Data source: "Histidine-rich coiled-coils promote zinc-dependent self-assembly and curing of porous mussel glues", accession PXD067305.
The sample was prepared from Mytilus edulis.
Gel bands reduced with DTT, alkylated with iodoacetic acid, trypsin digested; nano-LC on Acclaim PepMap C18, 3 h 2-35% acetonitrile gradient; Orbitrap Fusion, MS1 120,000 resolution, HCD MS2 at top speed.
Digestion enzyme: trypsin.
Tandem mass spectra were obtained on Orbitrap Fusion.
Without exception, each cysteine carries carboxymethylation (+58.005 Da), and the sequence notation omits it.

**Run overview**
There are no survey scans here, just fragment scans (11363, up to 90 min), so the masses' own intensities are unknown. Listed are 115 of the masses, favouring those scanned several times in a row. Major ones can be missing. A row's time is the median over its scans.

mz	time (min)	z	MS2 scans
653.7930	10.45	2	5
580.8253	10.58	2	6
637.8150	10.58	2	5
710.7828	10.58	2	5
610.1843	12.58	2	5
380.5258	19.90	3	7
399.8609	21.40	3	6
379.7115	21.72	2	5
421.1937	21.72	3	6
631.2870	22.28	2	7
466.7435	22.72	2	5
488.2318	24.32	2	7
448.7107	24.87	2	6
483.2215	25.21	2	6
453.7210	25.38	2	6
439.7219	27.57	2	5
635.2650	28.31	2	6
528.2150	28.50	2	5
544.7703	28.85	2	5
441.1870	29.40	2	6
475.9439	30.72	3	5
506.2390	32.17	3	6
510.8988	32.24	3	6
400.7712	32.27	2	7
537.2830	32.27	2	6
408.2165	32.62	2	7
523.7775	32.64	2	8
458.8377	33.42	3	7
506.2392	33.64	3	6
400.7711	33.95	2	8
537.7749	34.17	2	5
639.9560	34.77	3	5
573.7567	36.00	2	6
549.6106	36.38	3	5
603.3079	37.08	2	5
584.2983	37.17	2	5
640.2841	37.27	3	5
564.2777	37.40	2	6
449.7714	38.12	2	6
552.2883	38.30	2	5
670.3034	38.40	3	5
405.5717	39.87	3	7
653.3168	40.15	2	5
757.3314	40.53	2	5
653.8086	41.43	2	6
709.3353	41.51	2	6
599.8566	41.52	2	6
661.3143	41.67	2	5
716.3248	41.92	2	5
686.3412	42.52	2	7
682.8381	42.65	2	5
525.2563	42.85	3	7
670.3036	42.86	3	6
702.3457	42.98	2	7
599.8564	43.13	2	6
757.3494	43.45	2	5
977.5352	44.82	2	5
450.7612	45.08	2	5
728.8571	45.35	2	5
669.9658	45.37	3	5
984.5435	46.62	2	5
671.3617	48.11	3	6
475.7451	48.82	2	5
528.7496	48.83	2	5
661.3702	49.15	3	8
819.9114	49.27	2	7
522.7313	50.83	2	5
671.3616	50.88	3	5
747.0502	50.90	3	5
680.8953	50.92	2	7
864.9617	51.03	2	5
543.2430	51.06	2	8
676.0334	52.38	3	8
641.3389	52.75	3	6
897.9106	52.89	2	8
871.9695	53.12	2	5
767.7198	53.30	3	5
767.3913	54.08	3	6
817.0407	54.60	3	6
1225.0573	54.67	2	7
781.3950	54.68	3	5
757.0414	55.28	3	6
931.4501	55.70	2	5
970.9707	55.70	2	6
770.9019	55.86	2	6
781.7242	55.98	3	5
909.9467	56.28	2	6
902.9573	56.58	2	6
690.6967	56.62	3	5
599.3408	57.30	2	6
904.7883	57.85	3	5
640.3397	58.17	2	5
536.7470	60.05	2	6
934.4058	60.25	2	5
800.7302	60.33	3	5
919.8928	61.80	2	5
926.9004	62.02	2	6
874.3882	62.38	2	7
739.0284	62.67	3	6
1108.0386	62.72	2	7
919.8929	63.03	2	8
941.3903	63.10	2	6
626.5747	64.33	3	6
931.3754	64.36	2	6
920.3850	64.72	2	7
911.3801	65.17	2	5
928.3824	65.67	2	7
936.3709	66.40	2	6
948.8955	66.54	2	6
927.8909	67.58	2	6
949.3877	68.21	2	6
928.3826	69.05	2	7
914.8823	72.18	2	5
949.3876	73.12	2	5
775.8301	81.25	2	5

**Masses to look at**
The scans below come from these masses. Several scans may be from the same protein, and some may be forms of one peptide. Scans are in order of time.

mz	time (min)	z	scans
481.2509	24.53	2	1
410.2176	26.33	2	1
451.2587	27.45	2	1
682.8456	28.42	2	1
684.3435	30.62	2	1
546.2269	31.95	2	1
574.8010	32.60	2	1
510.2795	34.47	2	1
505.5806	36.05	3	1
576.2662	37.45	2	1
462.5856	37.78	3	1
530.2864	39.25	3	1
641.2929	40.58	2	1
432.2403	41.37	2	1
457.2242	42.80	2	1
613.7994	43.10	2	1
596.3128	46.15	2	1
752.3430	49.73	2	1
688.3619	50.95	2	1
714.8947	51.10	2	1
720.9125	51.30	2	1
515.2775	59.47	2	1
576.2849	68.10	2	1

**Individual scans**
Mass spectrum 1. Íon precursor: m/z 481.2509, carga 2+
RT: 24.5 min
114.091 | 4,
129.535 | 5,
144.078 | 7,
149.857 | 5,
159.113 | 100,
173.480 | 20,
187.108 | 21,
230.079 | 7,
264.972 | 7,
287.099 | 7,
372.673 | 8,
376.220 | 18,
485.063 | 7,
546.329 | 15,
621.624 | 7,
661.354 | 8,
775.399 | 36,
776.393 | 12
Peptide call: SVNDGLTQK
How sure: 0.99
Protein: Uncharacterized protein (MEDL_35123, A0A8S3SP05)
Marked peaks: a2 = 159.113 | b2 = 187.108 | internal-ND = 230.079 | internal-NDG = 287.099 | y3 = 376.220 | y5 = 546.329 | y6 = 661.354 | y7 = 775.399

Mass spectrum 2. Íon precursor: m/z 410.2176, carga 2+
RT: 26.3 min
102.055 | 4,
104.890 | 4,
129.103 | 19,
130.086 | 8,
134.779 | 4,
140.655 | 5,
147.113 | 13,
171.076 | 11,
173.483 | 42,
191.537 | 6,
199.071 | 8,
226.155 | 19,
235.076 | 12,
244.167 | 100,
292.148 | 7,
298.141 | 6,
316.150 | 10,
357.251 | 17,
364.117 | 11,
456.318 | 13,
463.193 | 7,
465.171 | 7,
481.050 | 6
Peptide call: M[+15.9949]SEVIPK
How sure: 0.99
Protein: Sulfide:quinone oxidoreductase, mitochondrial (MEDL_41493, A0A8S3TB07)
Marked peaks: immonium E = 102.055 | y1-H2O = 129.103 | y1-NH3 = 130.086 | y1 = 147.113 | b2-CH4SO = 171.076 | y2-H2O = 226.155 | b2 = 235.076 | y2 = 244.167 | internal-SEV-H2O = 298.141 | internal-SEV = 316.150 | y3 = 357.251 | b3 = 364.117 | y4 = 456.318 | b4 = 463.193

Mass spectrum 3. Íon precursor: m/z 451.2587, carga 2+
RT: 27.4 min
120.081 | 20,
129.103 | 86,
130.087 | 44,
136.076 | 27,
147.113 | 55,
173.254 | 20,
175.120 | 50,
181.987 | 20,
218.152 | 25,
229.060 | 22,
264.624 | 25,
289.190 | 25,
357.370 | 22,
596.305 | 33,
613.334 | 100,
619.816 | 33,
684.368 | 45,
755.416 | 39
Peptide call: N[+0.9840]KVQAAAAK
How sure: 0.35
Other possibilities: RLDLDAAK (confidence 0.20); NKVQ[+0.9840]AAAAK (confidence 0.20); none of these (confidence 0.25)
Protein: DNA topoisomerase 2 (MEDL_39518, A0A8S3T3L9), if the peptide is right
Marked peaks (best match): y1-H2O = 129.103 | y1-NH3 = 130.087 | y1 = 147.113 | y2 = 218.152 | y3 = 289.190 | b6-NH3 = 596.305 | b6 = 613.334 | b7 = 684.368 | b8 = 755.416

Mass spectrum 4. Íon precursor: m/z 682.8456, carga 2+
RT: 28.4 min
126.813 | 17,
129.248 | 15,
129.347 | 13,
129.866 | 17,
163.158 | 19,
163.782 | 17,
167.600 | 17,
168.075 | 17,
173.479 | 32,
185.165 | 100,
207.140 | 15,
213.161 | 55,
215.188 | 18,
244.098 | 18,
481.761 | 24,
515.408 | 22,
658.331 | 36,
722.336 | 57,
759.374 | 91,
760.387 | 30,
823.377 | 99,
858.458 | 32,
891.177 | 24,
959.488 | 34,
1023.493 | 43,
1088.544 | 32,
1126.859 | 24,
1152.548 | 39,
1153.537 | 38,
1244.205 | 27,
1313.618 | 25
Peptide call: VIETVTSGM[+15.9949]QQR
How sure: 0.90
Protein: Coactosin-like protein (MEDL_36084, A0A8S3SND5)
Marked peaks: a2 = 185.165 | b2 = 213.161 | y6-CH4SO = 658.331 | y6 = 722.336 | y7-CH4SO = 759.374 | y7 = 823.377 | y9-CH4SO = 959.488 | y9 = 1023.493 | y10-CH4SO = 1088.544

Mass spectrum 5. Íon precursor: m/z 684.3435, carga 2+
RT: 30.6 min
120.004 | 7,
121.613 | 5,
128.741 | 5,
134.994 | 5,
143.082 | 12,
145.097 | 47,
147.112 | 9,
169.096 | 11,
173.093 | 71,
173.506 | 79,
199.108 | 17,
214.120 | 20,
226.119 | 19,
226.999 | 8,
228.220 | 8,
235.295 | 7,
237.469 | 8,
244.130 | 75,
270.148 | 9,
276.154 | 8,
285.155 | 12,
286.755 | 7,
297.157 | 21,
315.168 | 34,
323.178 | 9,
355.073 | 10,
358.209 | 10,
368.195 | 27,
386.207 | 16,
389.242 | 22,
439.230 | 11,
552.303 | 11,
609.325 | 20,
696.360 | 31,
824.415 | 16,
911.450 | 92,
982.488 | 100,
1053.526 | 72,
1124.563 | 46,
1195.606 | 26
Peptide call: TAAAAASQSGYLEK
How sure: 0.99
Protein: SQOR (MEDL_41489, A0A8S3T3V0)
Marked peaks: internal-AA = 143.082 | a2 = 145.097 | y1 = 147.112 | b2 = 173.093 | internal-AAA = 214.120 | b3-H2O = 226.119 | b3 = 244.130 | y2 = 276.154 | internal-AAAA = 285.155 | b4-H2O = 297.157 | b4 = 315.168 | a5 = 358.209 | b5-H2O = 368.195 | b5 = 386.207 | y3 = 389.242 | b6-H2O = 439.230 | y4 = 552.303 | y5 = 609.325 | y6 = 696.360 | y7 = 824.415 | y8 = 911.450 | y9 = 982.488 | y10 = 1053.526 | y11 = 1124.563 | y12 = 1195.606

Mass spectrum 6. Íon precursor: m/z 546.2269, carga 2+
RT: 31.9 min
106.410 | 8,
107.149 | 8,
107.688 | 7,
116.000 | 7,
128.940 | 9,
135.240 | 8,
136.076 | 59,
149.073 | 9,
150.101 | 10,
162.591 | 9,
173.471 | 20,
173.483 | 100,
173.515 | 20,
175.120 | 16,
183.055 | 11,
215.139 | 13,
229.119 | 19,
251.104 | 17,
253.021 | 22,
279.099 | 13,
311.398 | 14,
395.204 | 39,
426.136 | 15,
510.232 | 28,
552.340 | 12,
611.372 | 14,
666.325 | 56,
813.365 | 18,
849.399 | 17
Peptide call: YDM[+15.9949]GVDGYR
How sure: 0.99
Protein: YBX1 (MEDL_41175, A0A8S3TBN4)
Marked peaks: immonium Y = 136.076 | y1 = 175.120 | a2 = 251.104 | b2 = 279.099 | y3 = 395.204 | b3 = 426.136 | y4 = 510.232 | y6 = 666.325 | y7 = 813.365

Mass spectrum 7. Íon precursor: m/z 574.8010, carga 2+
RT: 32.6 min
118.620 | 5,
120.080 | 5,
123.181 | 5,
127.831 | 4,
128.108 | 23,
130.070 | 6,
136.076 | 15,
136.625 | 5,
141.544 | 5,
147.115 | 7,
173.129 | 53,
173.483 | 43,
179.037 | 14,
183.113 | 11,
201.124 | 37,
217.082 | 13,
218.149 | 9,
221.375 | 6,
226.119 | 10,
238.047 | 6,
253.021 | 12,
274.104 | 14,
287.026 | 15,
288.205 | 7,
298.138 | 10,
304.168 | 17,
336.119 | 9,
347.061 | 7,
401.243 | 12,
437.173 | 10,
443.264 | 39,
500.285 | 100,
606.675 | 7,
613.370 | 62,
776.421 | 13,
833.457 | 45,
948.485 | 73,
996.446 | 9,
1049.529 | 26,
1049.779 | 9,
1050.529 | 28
Peptide call: VTDGYLGPQAK
How sure: 0.99
Protein: KY-like immunoglobulin-like domain-containing protein (MEDL_33172, A0A8S3SFF4)
Marked peaks: immonium Y = 136.076 | y1 = 147.115 | a2 = 173.129 | b2-H2O = 183.113 | b2 = 201.124 | internal-TD = 217.082 | y2 = 218.149 | internal-PQ = 226.119 | internal-TDG = 274.104 | b3-H2O = 298.138 | internal-DGY = 336.119 | internal-TDGY = 437.173 | y4 = 443.264 | y5 = 500.285 | y6 = 613.370 | y8 = 833.457 | y9 = 948.485 | y10 = 1049.529 | y10 iso1 = 1050.529

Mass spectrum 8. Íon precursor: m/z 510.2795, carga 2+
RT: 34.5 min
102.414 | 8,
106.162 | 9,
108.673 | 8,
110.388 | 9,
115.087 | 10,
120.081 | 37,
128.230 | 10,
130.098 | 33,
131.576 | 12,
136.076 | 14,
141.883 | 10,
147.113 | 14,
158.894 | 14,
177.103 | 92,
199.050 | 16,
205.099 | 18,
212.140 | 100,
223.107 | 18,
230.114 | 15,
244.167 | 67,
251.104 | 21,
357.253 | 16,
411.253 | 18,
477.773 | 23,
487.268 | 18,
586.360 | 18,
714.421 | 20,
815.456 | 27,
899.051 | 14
Peptide call: GFTQTQLPK
How sure: 0.99
Protein: Coactosin-like protein (MEDL_36084, A0A8S3SND5)
Marked peaks: immonium F = 120.081 | y1 = 147.113 | a2 = 177.103 | b2 = 205.099 | internal-TQ = 230.114 | y2 = 244.167 | y3 = 357.253 | y5 = 586.360 | y6 = 714.421 | y7 = 815.456

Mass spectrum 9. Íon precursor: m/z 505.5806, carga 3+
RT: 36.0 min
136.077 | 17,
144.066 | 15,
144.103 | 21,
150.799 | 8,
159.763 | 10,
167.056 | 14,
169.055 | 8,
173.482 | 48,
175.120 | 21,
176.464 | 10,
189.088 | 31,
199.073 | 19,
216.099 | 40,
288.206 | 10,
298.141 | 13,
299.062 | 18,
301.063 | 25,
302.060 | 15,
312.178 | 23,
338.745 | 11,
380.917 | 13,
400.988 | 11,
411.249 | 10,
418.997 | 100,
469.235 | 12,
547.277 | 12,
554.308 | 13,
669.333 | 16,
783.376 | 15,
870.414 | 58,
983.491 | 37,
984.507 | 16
Peptide call: DTVSQLSNDEIHR at M+1
How sure: 0.99
Protein: Uncharacterized protein (MEDL_35123, A0A8S3SP05)
Marked peaks: y1 = 175.120 | a2 = 189.088 | b2-H2O = 199.073 | b3-H2O = 298.141 | y2 = 312.178 | y9-H2O++ = 547.277 | y4 = 554.308 | y5 = 669.333 | y6 = 783.376 | y7 = 870.414 | y8 = 983.491

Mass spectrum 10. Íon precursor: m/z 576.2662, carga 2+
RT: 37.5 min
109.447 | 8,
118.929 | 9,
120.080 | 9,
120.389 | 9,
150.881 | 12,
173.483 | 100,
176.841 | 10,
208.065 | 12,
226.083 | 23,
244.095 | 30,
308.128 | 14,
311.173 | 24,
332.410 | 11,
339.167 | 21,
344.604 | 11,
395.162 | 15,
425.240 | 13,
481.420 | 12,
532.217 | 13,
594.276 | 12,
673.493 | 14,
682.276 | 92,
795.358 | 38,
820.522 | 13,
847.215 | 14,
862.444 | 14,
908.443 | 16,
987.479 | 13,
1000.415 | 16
Peptide call: ENLISEASCK
How sure: 0.99
Protein: Uncharacterized protein (MEDL_49807, A0A8S3U1J4)
Marked peaks: b2-H2O = 226.083 | b2 = 244.095 | y2 = 308.128 | b3-H2O = 339.167 | y3 = 395.162 | y6 = 682.276 | y7 = 795.358 | y8 = 908.443

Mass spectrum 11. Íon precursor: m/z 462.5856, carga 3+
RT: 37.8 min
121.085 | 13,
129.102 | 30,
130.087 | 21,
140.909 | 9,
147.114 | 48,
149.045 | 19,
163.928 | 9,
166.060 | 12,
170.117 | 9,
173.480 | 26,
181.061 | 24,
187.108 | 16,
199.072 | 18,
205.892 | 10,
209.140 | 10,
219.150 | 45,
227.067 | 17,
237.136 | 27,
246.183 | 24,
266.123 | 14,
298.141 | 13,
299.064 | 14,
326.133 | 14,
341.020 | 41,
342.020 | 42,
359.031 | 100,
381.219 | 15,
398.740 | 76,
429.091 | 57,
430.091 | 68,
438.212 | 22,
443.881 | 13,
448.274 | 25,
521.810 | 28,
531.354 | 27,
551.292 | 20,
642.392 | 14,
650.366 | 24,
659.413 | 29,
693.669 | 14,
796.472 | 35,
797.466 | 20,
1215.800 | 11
Peptide call: EDVFVHQTAIVK
How sure: 0.99
Protein: YBX1 (MEDL_41175, A0A8S3TBN4)
Marked peaks: y1-H2O = 129.102 | y1-NH3 = 130.087 | y1 = 147.114 | b2-H2O = 227.067 | y2 = 246.183 | b3-H2O = 326.133 | y7++ = 398.740 | internal-HQTA = 438.212 | y8++ = 448.274 | y9++ = 521.810 | y5 = 531.354 | y6-NH3 = 642.392 | y6 = 659.413 | y7 = 796.472

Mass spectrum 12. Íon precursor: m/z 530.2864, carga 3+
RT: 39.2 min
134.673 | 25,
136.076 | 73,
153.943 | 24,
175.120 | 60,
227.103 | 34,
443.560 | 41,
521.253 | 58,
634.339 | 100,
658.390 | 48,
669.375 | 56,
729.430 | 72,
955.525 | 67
Peptide call: HPGTQLPEAQEIIR
How sure: 0.90
Protein: Uncharacterized protein (MEDL_35123, A0A8S3SP05)
Marked peaks: y1 = 175.120 | internal-PE = 227.103 | b5 = 521.253 | b6 = 634.339 | y5 = 658.390 | y6 = 729.430 | y8 = 955.525

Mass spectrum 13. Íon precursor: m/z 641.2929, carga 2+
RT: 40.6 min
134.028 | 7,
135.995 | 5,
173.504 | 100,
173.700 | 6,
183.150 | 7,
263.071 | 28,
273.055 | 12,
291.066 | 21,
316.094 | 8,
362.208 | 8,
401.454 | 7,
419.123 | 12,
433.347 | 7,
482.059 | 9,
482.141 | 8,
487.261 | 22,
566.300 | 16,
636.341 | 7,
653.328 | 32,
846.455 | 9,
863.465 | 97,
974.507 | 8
Peptide call: CEQPISGFGGTK
How sure: 0.90
Protein: Four and a half LIM domains protein 5,Four and a half LIM domains protein 1,Four and a half LIM domains protein 2,Four and a half LIM domains protein 3,Protein espinas (MEDL_12719, A0A8S3QQN0)
Marked peaks: a1 = 134.028 | a2 = 263.071 | b2-H2O = 273.055 | b2 = 291.066 | y4 = 362.208 | b3 = 419.123 | y10-H2O++ = 487.261 | y6 = 566.300 | y7 = 653.328 | y9 = 863.465 | y10-NH3 = 974.507

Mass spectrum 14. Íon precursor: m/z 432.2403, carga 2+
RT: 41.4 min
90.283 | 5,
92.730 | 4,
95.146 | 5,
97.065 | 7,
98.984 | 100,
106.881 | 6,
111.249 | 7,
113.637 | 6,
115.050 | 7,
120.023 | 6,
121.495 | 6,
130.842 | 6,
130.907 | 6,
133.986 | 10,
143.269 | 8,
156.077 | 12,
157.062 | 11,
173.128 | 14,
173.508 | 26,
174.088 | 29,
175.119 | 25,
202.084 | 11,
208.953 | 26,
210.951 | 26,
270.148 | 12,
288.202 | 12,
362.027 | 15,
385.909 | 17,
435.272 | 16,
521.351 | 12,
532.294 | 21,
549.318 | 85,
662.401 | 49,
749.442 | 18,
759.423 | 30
Peptide call: NSINFLR
How sure: 0.99
Protein: E3.2.1.14 (MEDL_66738, A0A8S3VF47)
Marked peaks: a2 = 174.088 | y1 = 175.119 | b2 = 202.084 | y2 = 288.202 | y3 = 435.272 | y4-NH3 = 532.294 | y4 = 549.318 | y5 = 662.401 | y6 = 749.442

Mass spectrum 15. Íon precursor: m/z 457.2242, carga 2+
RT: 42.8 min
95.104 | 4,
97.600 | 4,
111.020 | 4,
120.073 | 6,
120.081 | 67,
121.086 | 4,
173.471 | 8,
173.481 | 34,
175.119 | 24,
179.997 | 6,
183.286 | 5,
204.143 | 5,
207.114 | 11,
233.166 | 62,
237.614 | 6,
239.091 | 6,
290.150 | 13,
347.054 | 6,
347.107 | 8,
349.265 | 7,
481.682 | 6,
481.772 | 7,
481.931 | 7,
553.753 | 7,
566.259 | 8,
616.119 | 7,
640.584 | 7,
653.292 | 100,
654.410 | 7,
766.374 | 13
Peptide call: FISFEDR
How sure: 0.90
Protein: Four and a half LIM domains protein 5,Four and a half LIM domains protein 1,Four and a half LIM domains protein 2,Four and a half LIM domains protein 3,Protein espinas (MEDL_12719, A0A8S3QQN0)
Marked peaks: immonium F = 120.081 | y1 = 175.119 | a2 = 233.166 | y2 = 290.150 | y4 = 566.259 | y5 = 653.292 | y6 = 766.374

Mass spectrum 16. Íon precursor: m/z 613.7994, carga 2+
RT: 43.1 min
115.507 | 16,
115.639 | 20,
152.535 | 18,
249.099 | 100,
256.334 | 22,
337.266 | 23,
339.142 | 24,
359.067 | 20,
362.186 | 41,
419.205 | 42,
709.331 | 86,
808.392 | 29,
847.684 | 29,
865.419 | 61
Peptide call: [-17.0265]-QHLGVSFGENR
How sure: 0.90
Protein: Uncharacterized protein (MEDL_35123, A0A8S3SP05)
Marked peaks: b2 = 249.099 | b3 = 362.186 | b4 = 419.205 | y6 = 709.331 | y7 = 808.392 | y8 = 865.419

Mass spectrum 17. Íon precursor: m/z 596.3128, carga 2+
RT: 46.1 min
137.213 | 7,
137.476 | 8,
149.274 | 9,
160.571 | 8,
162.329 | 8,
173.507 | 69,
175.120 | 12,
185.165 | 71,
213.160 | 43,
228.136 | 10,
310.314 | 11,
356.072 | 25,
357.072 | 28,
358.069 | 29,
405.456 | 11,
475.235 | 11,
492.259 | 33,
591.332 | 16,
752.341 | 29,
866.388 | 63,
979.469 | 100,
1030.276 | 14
Peptide call: IVLNCVGPYR
How sure: 0.99
Protein: Saccharopine dehydrogenase-like oxidoreductase (MEDL_48188, A0A8S3TPZ8)
Marked peaks: y1 = 175.120 | a2 = 185.165 | b2 = 213.160 | internal-LN = 228.136 | y4-NH3 = 475.235 | y4 = 492.259 | y5 = 591.332 | y6 = 752.341 | y7 = 866.388 | y8 = 979.469

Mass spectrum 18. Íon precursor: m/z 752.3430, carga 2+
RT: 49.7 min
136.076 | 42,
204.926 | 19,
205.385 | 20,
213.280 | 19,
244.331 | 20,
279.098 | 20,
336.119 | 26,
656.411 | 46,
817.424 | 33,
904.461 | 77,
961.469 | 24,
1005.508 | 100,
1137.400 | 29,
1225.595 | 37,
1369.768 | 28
Peptide call: YDGYTSCPLITGR
How sure: 0.99
Protein: SQOR (MEDL_41489, A0A8S3T3V0)
Marked peaks: immonium Y = 136.076 | b2 = 279.098 | b3 = 336.119 | y6 = 656.411 | y7 = 817.424 | y8 = 904.461 | y9 = 1005.508 | y11 = 1225.595

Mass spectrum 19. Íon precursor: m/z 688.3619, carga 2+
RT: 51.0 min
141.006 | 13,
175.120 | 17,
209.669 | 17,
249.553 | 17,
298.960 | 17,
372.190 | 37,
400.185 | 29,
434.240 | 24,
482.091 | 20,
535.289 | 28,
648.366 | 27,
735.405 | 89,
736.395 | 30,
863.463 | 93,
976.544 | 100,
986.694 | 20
Peptide call: GGDGLLQSLTATSR
How sure: 0.99
Protein: Uncharacterized protein (MEDL_35123, A0A8S3SP05)
Marked peaks: y1 = 175.120 | a5 = 372.190 | b5 = 400.185 | y4 = 434.240 | y5 = 535.289 | y6 = 648.366 | y7 = 735.405 | y8 = 863.463 | y9 = 976.544

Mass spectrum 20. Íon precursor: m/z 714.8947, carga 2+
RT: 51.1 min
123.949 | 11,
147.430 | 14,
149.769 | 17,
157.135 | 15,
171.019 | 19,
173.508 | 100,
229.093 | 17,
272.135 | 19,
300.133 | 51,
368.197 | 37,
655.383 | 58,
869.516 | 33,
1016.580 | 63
Peptide call: GGNAIFTLPNTPVK
How sure: 0.90
Protein: Sulfide:quinone oxidoreductase, mitochondrial (MEDL_41493, A0A8S3TB07)
Marked peaks: b3 = 229.093 | b4 = 300.133 | y6 = 655.383 | y8 = 869.516 | y9 = 1016.580

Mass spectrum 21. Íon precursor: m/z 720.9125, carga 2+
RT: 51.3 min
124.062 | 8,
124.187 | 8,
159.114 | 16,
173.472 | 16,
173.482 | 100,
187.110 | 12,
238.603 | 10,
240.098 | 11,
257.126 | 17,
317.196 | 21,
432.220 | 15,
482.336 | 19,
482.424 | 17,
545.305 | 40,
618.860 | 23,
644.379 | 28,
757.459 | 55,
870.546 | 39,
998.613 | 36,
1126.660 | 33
Peptide call: SVQQQLLVLDAAR
How sure: 0.99
Protein: Uncharacterized protein (MEDL_35123, A0A8S3SP05)
Marked peaks: a2 = 159.114 | b2 = 187.110 | internal-QQ = 257.126 | y3 = 317.196 | y4 = 432.220 | y5 = 545.305 | y11-H2O++ = 618.860 | y6 = 644.379 | y7 = 757.459 | y8 = 870.546 | y9 = 998.613 | y10 = 1126.660

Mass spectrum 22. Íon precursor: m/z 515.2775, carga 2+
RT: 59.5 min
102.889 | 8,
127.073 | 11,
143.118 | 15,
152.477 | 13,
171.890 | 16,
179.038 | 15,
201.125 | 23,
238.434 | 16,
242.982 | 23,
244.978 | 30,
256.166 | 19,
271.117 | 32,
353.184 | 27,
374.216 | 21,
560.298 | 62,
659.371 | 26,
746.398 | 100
Peptide call: [+42.0106]-AGLSVWAQR
How sure: 0.99
Protein: Sulfhydryl light chain (MEDL_67701, A0A8S3VJB0)
Marked peaks: internal-LS = 201.125 | a3 = 256.166 | b4-H2O = 353.184 | y3 = 374.216 | y4 = 560.298 | y5 = 659.371 | y6 = 746.398

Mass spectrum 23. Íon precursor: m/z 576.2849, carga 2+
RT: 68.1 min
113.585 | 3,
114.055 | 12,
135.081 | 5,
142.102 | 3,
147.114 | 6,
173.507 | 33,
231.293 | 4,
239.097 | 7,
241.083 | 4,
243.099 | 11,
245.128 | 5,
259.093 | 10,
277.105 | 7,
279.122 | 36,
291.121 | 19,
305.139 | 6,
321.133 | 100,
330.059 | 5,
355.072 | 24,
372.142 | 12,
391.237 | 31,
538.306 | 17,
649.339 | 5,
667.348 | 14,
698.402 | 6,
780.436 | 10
Peptide call: [+42.0106]-AEEIEFPFK
How sure: 0.99
Protein: KY-like immunoglobulin-like domain-containing protein (MEDL_33172, A0A8S3SFF4)
Marked peaks: b1 = 114.055 | y1 = 147.114 | b2 = 243.099 | b3 = 372.142 | y3 = 391.237 | y4 = 538.306 | y5-H2O = 649.339 | y5 = 667.348 | y6 = 780.436

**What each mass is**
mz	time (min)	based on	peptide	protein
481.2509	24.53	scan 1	SVNDGLTQK	Uncharacterized protein (A0A8S3SP05)
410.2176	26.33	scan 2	M[+15.9949]SEVIPK	Sulfide:quinone oxidoreductase, mitochondrial (A0A8S3TB07)
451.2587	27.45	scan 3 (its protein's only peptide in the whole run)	N[+0.9840]KVQAAAAK (only a guess)	DNA topoisomerase 2 (A0A8S3T3L9), if the peptide is right (rests on one peptide)
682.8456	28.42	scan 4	VIETVTSGM[+15.9949]QQR	Coactosin-like protein (A0A8S3SND5)
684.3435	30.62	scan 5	TAAAAASQSGYLEK	SQOR (A0A8S3T3V0)
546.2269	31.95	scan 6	YDM[+15.9949]GVDGYR	YBX1 (A0A8S3TBN4)
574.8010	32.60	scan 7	VTDGYLGPQAK	KY-like immunoglobulin-like domain-containing protein (A0A8S3SFF4)
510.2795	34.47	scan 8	GFTQTQLPK	Coactosin-like protein (A0A8S3SND5)
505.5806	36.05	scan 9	DTVSQLSNDEIHR at M+1	Uncharacterized protein (A0A8S3SP05)
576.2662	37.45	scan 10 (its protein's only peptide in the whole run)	ENLISEASCK	Uncharacterized protein (A0A8S3U1J4) (rests on one peptide)
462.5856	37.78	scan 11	EDVFVHQTAIVK	YBX1 (A0A8S3TBN4)
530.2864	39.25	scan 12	HPGTQLPEAQEIIR	Uncharacterized protein (A0A8S3SP05)
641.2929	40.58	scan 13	CEQPISGFGGTK	Four and a half LIM domains protein 5,Four and a half LIM domains protein 1,Four and a half LIM domains protein 2,Four and a half LIM domains protein 3,Protein espinas (A0A8S3QQN0)
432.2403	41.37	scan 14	NSINFLR	E3.2.1.14 (A0A8S3VF47)
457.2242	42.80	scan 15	FISFEDR	Four and a half LIM domains protein 5,Four and a half LIM domains protein 1,Four and a half LIM domains protein 2,Four and a half LIM domains protein 3,Protein espinas (A0A8S3QQN0)
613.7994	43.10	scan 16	[-17.0265]-QHLGVSFGENR	Uncharacterized protein (A0A8S3SP05)
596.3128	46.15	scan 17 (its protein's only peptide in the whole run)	IVLNCVGPYR	Saccharopine dehydrogenase-like oxidoreductase (A0A8S3TPZ8) (rests on one peptide)
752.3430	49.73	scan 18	YDGYTSCPLITGR	SQOR (A0A8S3T3V0)
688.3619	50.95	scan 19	GGDGLLQSLTATSR	Uncharacterized protein (A0A8S3SP05)
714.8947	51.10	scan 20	GGNAIFTLPNTPVK	Sulfide:quinone oxidoreductase, mitochondrial (A0A8S3TB07)
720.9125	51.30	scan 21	SVQQQLLVLDAAR	Uncharacterized protein (A0A8S3SP05)
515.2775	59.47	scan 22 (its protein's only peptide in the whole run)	[+42.0106]-AGLSVWAQR	Sulfhydryl light chain (A0A8S3VJB0) (rests on one peptide)
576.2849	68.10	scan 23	[+42.0106]-AEEIEFPFK	KY-like immunoglobulin-like domain-containing protein (A0A8S3SFF4)

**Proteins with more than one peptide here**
- Scans 1, 9, 12, 16, 19 and 21: 6 peptides of Uncharacterized protein (MEDL_35123, A0A8S3SP05). These scans cover residues 51-63, 154-166, 273-281, 290-300 and 346-373 of its 420 residues.
- Scans 2 and 20: 2 peptides of Sulfide:quinone oxidoreductase, mitochondrial (MEDL_41493, A0A8S3TB07). These scans cover residues 89-95 and 174-187 of its 454 residues.
- Scans 4 and 8: 2 peptides of Coactosin-like protein (MEDL_36084, A0A8S3SND5). These scans cover residues 145-165 of its 1191 residues.
- Scans 5 and 18: 2 peptides of SQOR (MEDL_41489, A0A8S3T3V0). These scans cover residues 348-361 and 376-388 of its 435 residues.
- Scans 6 and 11: 2 peptides of YBX1 (MEDL_41175, A0A8S3TBN4). These scans cover residues 46-57 and 189-197 of its 284 residues.
- Scans 7 and 23: 2 peptides of KY-like immunoglobulin-like domain-containing protein (MEDL_33172, A0A8S3SFF4). These scans cover residues 2-21 of its 226 residues.
- Scans 13 and 15: 2 peptides of Four and a half LIM domains protein 5,Four and a half LIM domains protein 1,Four and a half LIM domains protein 2,Four and a half LIM domains protein 3,Protein espinas (MEDL_12719, A0A8S3QQN0). These scans cover residues 556-574 of its 610 residues.